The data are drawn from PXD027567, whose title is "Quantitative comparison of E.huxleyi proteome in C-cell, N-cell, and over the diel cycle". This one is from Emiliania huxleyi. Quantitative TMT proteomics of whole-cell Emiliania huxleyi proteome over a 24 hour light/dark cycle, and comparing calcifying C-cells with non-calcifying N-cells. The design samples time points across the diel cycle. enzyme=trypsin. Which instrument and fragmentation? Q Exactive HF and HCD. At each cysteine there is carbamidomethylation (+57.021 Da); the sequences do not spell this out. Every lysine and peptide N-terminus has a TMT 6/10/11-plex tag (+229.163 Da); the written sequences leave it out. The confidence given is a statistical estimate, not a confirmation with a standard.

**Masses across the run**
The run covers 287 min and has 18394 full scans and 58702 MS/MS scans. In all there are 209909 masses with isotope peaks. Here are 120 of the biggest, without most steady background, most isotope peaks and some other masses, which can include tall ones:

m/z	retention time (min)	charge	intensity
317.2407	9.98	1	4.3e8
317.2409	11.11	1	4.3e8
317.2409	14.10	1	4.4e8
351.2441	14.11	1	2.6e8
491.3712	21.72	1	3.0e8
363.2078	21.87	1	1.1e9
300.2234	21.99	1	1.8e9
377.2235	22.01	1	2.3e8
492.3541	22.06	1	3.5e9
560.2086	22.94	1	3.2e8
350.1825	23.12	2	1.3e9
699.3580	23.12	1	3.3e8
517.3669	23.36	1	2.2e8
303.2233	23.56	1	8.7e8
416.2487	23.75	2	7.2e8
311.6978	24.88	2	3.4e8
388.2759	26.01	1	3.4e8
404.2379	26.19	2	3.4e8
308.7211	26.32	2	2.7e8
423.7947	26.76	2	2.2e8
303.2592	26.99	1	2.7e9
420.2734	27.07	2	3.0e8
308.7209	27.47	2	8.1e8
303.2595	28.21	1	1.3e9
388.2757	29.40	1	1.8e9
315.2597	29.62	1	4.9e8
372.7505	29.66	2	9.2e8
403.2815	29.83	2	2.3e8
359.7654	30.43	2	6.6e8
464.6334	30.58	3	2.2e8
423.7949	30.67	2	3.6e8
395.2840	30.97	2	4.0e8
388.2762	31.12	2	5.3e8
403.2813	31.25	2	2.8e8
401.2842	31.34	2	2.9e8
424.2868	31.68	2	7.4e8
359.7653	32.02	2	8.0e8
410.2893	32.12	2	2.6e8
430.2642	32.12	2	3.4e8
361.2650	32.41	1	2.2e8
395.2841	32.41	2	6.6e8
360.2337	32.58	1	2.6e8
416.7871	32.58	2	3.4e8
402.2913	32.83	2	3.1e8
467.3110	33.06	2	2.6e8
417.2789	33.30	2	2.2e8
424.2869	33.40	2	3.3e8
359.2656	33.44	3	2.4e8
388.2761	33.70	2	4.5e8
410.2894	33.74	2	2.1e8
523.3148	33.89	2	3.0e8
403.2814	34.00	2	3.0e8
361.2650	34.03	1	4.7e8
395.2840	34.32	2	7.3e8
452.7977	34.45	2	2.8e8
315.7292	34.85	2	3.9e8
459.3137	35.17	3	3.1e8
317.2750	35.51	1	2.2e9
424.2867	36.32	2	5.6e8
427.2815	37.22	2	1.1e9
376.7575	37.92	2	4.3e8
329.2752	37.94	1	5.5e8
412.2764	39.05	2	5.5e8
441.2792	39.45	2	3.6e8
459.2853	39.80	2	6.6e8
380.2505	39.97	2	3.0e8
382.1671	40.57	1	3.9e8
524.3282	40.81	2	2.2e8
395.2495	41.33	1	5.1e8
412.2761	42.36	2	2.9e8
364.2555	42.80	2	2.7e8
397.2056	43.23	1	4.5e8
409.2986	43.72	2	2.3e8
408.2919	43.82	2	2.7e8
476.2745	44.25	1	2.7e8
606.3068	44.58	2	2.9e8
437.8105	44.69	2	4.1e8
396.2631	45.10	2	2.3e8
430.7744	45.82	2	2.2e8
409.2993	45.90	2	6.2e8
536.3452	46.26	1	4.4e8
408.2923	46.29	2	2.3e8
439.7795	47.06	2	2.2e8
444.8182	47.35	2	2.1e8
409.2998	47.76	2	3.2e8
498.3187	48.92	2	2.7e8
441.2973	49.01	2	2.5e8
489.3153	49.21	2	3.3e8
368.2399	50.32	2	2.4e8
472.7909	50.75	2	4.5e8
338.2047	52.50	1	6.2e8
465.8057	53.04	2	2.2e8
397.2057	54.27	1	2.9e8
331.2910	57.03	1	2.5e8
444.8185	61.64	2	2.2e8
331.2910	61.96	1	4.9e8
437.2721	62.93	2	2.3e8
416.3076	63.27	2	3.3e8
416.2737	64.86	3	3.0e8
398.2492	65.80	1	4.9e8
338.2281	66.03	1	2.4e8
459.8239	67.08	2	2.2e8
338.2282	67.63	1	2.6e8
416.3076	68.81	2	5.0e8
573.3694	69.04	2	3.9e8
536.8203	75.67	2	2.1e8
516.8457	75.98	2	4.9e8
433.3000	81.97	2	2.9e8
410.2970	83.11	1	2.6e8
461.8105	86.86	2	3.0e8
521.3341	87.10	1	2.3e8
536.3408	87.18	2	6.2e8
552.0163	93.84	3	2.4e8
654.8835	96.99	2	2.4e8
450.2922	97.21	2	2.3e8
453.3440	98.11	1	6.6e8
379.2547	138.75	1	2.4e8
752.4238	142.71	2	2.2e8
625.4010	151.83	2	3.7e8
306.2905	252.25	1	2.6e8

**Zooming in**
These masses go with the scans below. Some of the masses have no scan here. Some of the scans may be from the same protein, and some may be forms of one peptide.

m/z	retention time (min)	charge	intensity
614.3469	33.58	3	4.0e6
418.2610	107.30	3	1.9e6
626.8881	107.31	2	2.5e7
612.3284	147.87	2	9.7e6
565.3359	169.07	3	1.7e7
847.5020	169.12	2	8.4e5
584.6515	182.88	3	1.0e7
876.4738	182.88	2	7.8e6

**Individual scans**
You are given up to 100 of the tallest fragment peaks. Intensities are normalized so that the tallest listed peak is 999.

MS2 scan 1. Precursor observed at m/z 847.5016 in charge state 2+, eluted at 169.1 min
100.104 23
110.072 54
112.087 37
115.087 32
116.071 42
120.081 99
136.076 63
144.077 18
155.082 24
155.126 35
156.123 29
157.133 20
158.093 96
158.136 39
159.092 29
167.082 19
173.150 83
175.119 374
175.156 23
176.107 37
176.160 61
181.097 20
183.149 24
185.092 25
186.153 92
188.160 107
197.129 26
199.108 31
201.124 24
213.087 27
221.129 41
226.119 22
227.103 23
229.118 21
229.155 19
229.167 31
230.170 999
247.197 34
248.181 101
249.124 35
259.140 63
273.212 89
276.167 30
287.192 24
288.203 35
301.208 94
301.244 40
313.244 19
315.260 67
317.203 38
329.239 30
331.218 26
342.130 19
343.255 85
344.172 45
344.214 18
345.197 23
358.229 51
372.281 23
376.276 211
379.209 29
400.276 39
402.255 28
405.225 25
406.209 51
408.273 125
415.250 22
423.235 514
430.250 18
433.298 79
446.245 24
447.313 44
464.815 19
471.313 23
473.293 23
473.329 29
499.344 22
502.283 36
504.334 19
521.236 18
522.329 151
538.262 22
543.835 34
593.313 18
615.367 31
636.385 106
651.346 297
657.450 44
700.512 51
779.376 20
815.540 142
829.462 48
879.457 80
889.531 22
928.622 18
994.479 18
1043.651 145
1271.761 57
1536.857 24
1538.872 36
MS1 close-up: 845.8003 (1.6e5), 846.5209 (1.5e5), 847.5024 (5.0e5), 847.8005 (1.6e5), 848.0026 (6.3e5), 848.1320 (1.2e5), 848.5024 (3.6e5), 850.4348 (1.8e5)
First choice: LKDLDLDFTR
Assignment confidence: 0.99
Identified fragments: R-NH3 immonium 112.09, F immonium 120.08, y1-NH3 158.09, y1 175.12, whole tag 230.17, y2-NH3 259.14, y2 276.17, a1 315.26, b1 343.26, y3-H2O 405.23, y3-NH3 406.21, y3 423.24, y4-NH3 521.24, b5++ 522.33, y4 538.26, b7++ 636.39, y5 651.35, b2 700.51, b3 815.54, y7 879.46, b4 928.62, y8 994.48, b5 1043.65, b7 1271.76
Probably co-isolated: AGGSLVDVGEPEDWSRPIAK, 3+, precursor 847.80. Ions: b2 358.23, y1 376.28, b3 415.25, y2 447.31, b4 502.28, b5 615.37, y4 657.45, b7 829.46

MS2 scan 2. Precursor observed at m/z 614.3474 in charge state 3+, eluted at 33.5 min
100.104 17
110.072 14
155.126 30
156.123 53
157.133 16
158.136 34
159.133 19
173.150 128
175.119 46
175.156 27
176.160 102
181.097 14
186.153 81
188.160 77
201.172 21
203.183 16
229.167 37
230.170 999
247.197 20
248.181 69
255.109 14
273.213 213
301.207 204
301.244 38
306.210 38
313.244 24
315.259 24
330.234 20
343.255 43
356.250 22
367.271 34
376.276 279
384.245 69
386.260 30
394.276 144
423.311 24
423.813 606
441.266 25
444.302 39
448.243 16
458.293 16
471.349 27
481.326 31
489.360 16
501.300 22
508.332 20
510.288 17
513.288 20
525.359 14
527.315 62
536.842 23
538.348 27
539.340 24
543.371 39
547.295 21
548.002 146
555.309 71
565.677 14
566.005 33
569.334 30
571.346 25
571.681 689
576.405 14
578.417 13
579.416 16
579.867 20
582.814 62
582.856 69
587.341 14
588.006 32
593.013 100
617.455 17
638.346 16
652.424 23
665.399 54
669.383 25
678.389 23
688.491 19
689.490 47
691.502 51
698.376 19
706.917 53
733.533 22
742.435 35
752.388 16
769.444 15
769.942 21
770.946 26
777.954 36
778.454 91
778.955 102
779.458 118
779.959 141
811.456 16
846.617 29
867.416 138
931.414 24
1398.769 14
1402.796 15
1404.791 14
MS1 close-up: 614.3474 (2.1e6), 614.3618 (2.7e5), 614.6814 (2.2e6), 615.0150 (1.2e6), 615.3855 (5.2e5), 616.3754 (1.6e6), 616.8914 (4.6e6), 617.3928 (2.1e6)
First choice: AM[Oxidation]GNM[Oxidation]NDLKK
Assignment confidence: 0.99
Identified fragments: whole tag 230.17, a1 273.21, b1 301.21, y2++ 367.27, y1 376.28, b2-CH4SO 384.25, y3++ 423.81, b3-CH4SO 441.27, b2 448.24, y4++ 481.33, y5++ 538.35, b4-CH4SO 555.31, precursor-CH4SO+++ 593.01, y2 733.53, y3 846.62, b7-CH4SO 931.41

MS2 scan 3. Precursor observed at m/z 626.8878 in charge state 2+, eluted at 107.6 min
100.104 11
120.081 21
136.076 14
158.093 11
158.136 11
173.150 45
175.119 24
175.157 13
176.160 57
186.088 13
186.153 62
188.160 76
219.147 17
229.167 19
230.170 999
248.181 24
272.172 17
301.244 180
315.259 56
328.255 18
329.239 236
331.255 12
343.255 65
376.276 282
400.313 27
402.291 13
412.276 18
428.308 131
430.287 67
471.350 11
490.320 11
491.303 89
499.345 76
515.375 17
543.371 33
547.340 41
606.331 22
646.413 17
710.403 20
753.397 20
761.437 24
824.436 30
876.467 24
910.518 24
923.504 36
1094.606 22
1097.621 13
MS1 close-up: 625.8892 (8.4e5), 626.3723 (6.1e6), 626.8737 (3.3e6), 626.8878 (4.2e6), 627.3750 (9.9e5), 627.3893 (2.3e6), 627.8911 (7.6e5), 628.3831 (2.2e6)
First choice: LSLYGNK
Assignment confidence: 0.99
Identified fragments: Y immonium 136.08, whole tag 230.17, a1 315.26, b1 343.26, y1 376.28, a2 402.29, b2-H2O 412.28, b2 430.29, y2 490.32, a3 515.38, b3 543.37, y3 547.34, y4 710.40, y6 910.52
Probably co-isolated: VVAFDDK, 2+, precursor 626.37. Ions: b2 428.31, y2 491.30, b3 499.35, y3 606.33, b4 646.41, y4 753.40, b5 761.44, y5 824.44, b6 876.47, y6 923.50

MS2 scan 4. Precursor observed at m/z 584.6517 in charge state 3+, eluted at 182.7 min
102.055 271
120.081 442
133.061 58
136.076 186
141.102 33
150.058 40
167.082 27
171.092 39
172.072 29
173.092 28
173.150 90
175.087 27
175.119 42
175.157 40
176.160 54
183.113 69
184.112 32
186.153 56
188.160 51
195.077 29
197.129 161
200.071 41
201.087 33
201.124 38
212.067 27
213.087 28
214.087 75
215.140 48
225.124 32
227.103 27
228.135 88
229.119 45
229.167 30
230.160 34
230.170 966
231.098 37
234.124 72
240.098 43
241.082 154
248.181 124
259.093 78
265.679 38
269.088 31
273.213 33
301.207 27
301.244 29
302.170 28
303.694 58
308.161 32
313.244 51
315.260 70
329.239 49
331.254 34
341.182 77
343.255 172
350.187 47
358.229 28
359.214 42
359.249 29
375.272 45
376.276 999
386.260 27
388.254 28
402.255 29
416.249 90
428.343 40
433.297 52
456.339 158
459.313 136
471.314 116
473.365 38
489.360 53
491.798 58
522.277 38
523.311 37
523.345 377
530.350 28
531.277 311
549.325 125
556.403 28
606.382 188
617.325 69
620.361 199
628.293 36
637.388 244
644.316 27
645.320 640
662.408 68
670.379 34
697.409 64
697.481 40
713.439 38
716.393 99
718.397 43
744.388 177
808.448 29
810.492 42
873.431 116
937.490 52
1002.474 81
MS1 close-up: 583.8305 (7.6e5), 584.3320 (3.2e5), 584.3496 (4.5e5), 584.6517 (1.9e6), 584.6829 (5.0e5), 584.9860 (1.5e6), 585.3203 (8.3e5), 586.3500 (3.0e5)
First choice: WDNVEELNFK
Assignment confidence: 0.99
Identified fragments: E immonium 102.06, F immonium 120.08, whole tag 230.17, y1-NH3 359.25, y1 376.28, a1 388.25, b1 416.25, y2 523.35, b2 531.28, a3 617.33, y3-NH3 620.36, b3-NH3 628.29, y3 637.39, b3 645.32, a4 716.39, b4 744.39, b5 873.43, b6 1002.47

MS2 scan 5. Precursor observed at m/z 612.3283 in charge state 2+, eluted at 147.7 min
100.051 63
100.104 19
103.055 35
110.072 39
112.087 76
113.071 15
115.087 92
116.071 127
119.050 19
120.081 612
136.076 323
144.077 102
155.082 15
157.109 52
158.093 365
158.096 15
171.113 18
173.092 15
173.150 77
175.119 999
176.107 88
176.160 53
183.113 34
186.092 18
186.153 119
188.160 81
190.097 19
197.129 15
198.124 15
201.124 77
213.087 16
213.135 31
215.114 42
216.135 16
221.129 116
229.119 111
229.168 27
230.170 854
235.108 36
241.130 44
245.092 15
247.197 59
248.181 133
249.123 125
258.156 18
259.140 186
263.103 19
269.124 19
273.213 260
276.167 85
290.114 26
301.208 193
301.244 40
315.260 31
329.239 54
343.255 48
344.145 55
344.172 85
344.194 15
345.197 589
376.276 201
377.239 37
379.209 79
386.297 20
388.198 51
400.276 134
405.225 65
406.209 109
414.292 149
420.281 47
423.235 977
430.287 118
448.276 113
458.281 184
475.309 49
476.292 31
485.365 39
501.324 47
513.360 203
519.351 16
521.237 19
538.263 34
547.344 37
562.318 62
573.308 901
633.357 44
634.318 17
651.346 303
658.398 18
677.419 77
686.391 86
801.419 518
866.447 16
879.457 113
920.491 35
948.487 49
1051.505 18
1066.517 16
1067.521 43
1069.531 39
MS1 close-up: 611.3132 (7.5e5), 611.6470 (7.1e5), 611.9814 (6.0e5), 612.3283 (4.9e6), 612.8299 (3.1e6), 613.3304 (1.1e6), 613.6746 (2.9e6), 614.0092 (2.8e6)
Relative to scan 1, this peptide measures about 470.35 Da lighter. Recurring here: scan 1's y1, y2, y3, y4, y5 and y7. Shifted by that mass: that scan's b3 to 345.20 (b1 here), b4 to 458.28 (b2 here), b5 to 573.31 (b3 here), b7 to 801.42 (b5 here).
First choice: DLDLDFTR
Assignment confidence: 0.99
Identified fragments: R-NH3 immonium 112.09, F immonium 120.08, y1-H2O 157.11, y1-NH3 158.09, y1 175.12, internal-LD-CO 201.12, internal-FT-CO 221.13, internal-LD 229.12, whole tag 230.17, internal-DF-CO 235.11, internal-FT 249.12, y2-H2O 258.16, y2-NH3 259.14, internal-DF 263.10, y2 276.17, internal-DLD 344.15, b1 345.20, y3-H2O 405.23, y3-NH3 406.21, y3 423.24, a2 430.29, b2 458.28, y4-NH3 521.24, y4 538.26, b3 573.31, y5-NH3 634.32, y5 651.35, a4 658.40, b4 686.39, b5 801.42, y7 879.46, a6 920.49, b6 948.49

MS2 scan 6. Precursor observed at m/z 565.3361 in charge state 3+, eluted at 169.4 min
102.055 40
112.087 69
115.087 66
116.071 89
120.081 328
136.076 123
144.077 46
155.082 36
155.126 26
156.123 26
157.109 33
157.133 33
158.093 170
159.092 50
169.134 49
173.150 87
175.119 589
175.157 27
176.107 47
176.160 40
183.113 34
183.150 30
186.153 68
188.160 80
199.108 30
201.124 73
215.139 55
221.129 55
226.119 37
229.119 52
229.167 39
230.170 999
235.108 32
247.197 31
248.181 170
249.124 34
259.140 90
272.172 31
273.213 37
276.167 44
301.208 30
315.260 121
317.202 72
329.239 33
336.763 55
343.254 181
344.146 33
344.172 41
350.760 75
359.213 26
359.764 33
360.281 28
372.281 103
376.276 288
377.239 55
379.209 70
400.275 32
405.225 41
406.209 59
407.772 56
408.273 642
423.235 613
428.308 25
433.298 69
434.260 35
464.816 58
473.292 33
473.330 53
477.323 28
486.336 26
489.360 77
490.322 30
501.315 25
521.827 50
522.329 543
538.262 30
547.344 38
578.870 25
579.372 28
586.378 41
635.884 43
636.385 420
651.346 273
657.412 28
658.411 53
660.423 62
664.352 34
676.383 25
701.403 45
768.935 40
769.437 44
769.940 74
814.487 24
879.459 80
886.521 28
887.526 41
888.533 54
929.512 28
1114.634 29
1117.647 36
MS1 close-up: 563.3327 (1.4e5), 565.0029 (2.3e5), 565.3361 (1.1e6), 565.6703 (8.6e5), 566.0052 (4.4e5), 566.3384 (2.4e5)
Same neutral mass as scan 1, in a different charge state and at about the same time. Recurring here: that scan's b5++, b7++, y1, y2, y3, y4, y5 and y7.
First choice: LKDLDLDFTR
Assignment confidence: 0.99
Identified fragments: R-NH3 immonium 112.09, F immonium 120.08, y1-H2O 157.11, y1-NH3 158.09, y1 175.12, internal-DL-CO 201.12, internal-FT-CO 221.13, internal-DL 229.12, whole tag 230.17, internal-FT 249.12, y2-NH3 259.14, y2 276.17, a1 315.26, b1 343.25, internal-DLD 344.15, b2++ 350.76, y3-H2O 405.23, y3-NH3 406.21, b3++ 408.27, y3 423.24, b4++ 464.82, internal-KD 473.29, b5++ 522.33, y4 538.26, b6++ 578.87, b6++ 13C 579.37, internal-KDL 586.38, b7++ 636.39, y5 651.35, b8-NH3++ 701.40, y7 879.46

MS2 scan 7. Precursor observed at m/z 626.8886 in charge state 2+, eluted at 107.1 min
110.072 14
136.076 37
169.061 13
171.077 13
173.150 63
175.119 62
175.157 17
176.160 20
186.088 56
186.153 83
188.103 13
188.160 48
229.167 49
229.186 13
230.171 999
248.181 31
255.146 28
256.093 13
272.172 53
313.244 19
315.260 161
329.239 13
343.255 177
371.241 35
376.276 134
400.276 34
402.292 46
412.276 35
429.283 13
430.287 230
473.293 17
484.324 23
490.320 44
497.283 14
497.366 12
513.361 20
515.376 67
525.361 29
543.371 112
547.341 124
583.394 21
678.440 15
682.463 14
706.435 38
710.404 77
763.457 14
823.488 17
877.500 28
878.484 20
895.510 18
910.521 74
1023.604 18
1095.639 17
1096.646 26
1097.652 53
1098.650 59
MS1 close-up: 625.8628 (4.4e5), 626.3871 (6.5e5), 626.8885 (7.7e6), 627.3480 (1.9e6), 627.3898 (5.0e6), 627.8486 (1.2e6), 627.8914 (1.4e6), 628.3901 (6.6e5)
Same precursor as scan 3. The peaks in common include scan 3's b1, b2, b3, y1, y2, y3, y4 and y6.
First choice: LSLYGNK
Assignment confidence: 0.99
Identified fragments: Y immonium 136.08, whole tag 230.17, a1 315.26, b1 343.26, y1 376.28, a2 402.29, b2-H2O 412.28, b2 430.29, y2-NH3 473.29, y2 490.32, a3 515.38, b3-H2O 525.36, b3 543.37, y3 547.34, a4 678.44, b4 706.44, y4 710.40, b5 763.46, y5 823.49, b6 877.50, y6 910.52

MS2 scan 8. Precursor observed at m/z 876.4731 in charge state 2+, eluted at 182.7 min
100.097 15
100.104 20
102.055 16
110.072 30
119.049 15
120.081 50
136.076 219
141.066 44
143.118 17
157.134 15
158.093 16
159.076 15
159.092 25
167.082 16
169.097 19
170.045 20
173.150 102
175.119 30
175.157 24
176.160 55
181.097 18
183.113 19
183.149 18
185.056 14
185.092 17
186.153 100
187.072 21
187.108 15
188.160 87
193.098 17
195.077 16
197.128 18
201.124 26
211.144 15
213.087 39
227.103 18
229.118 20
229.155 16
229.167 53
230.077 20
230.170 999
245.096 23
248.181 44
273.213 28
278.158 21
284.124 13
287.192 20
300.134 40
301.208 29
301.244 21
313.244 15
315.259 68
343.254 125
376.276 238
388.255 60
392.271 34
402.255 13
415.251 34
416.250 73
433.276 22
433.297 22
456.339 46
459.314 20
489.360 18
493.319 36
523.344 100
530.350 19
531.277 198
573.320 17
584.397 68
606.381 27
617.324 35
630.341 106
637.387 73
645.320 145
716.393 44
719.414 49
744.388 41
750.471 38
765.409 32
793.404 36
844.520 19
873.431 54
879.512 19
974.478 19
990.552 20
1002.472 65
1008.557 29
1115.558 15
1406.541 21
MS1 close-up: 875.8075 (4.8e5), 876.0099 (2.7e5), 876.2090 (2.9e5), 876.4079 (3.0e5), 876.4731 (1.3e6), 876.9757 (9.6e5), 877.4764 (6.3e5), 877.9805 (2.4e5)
The same neutral mass as scan 4, in a different charge state and at about the same time. Shared peaks include that scan's b2, b3, b4, b5, b6, y1, y2 and y3.
First choice: WDNVEELNFK
Assignment confidence: 0.99
Identified fragments: E immonium 102.06, F immonium 120.08, W immonium 159.09, whole tag 230.17, y1 376.28, a1 388.26, b1 416.25, y2 523.34, b2 531.28, a3 617.32, y3 637.39, b3 645.32, a4 716.39, b4 744.39, y4 750.47, b5 873.43, y5 879.51, a6 974.48, y6-H2O 990.55, b6 1002.47, y6 1008.56, b7 1115.56

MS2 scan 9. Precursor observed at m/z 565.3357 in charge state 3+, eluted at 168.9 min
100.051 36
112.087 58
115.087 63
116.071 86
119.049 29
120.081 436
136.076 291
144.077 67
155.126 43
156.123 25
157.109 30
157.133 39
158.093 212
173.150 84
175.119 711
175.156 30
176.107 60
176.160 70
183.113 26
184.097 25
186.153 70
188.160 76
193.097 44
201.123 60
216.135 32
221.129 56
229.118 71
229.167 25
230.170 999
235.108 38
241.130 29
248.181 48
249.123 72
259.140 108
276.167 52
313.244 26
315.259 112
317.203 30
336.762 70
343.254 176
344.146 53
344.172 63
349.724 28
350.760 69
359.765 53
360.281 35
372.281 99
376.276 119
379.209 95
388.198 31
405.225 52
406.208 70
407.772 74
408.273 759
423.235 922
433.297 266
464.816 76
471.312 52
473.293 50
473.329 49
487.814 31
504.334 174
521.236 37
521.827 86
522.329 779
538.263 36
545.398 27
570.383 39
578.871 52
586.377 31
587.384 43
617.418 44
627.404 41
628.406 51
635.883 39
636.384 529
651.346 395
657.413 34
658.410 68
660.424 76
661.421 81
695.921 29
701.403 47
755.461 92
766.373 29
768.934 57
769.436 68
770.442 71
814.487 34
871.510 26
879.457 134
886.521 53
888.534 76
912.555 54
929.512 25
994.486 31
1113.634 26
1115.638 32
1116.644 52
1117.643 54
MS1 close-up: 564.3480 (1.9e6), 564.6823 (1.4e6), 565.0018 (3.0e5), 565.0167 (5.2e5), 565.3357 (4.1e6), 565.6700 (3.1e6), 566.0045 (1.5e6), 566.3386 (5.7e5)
Same precursor as scan 6. Recurring here: that scan's b6++, b7++, y1, y2, y3, y4, y5 and y7.
First choice: LKDLDLDFTR
Assignment confidence: 0.99
Identified fragments: R-NH3 immonium 112.09, F immonium 120.08, y1-H2O 157.11, y1-NH3 158.09, y1 175.12, internal-DL-CO 201.12, internal-FT-CO 221.13, internal-DL 229.12, whole tag 230.17, internal-FT 249.12, y2-NH3 259.14, y2 276.17, a1 315.26, b1 343.25, internal-DLD 344.15, b2++ 350.76, y3-H2O 405.23, y3-NH3 406.21, b3++ 408.27, y3 423.24, b4++ 464.82, internal-KD 473.29, y4-NH3 521.24, b5++ 522.33, y4 538.26, b6++ 578.87, internal-KDL 586.38, b7++ 636.38, y5 651.35, b8-NH3++ 701.40, y6 766.37, y7 879.46, y8 994.49

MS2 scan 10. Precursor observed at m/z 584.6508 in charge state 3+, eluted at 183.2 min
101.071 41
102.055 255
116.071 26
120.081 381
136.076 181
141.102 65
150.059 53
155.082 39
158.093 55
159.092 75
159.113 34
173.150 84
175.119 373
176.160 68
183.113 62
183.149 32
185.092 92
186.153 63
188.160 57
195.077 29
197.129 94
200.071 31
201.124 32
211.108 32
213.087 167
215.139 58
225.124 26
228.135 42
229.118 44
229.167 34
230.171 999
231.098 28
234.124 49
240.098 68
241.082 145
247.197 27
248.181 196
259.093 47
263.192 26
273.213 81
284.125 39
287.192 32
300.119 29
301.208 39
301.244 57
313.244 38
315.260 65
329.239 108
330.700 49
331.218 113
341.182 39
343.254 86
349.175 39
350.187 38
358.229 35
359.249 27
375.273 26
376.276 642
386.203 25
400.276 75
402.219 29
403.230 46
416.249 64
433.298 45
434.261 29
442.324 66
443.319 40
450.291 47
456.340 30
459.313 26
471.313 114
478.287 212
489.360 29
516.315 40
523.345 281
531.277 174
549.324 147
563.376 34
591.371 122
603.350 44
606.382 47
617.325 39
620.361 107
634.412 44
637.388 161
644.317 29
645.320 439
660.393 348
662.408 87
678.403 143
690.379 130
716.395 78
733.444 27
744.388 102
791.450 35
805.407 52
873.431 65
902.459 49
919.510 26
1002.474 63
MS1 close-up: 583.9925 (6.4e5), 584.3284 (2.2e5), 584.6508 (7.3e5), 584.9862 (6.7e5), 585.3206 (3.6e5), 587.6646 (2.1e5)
The same neutral mass as scan 8, at another charge. The peaks in common include that scan's b2, b3, b4, b5, b6, y1, y2 and y3.
First choice: WDNVEELNFK
Assignment confidence: 0.99
Identified fragments: E immonium 102.06, F immonium 120.08, W immonium 159.09, whole tag 230.17, y1-NH3 359.25, y1 376.28, b1 416.25, y2 523.35, b2 531.28, a3 617.33, y3-NH3 620.36, y3 637.39, b3 645.32, a4 716.40, y4-NH3 733.44, b4 744.39, b5 873.43, b6 1002.47

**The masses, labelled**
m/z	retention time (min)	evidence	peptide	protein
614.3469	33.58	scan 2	AM[Oxidation]GNM[Oxidation]NDLKK	Uncharacterized protein (R1FMB4)
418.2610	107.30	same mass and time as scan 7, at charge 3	LSLYGNK	Uncharacterized protein (R1FMB4)
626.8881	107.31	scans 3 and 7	LSLYGNK	Uncharacterized protein (R1FMB4)
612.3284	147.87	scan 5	DLDLDFTR	Uncharacterized protein (R1FMB4)
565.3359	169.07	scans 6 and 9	LKDLDLDFTR	Uncharacterized protein (R1FMB4)
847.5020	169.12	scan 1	LKDLDLDFTR	Uncharacterized protein (R1FMB4)
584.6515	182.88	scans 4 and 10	WDNVEELNFK	Uncharacterized protein (R1FMB4)
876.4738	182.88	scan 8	WDNVEELNFK	Uncharacterized protein (R1FMB4)

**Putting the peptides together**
- Scans 1, 2, 3, 4, 5, 6, 7, 8, 9 and 10: 5 peptides of Uncharacterized protein (EMIHUDRAFT_69838, R1FMB4). These scans cover residues 92-101, 185-194, 229-238 and 289-295 of its 303 residues.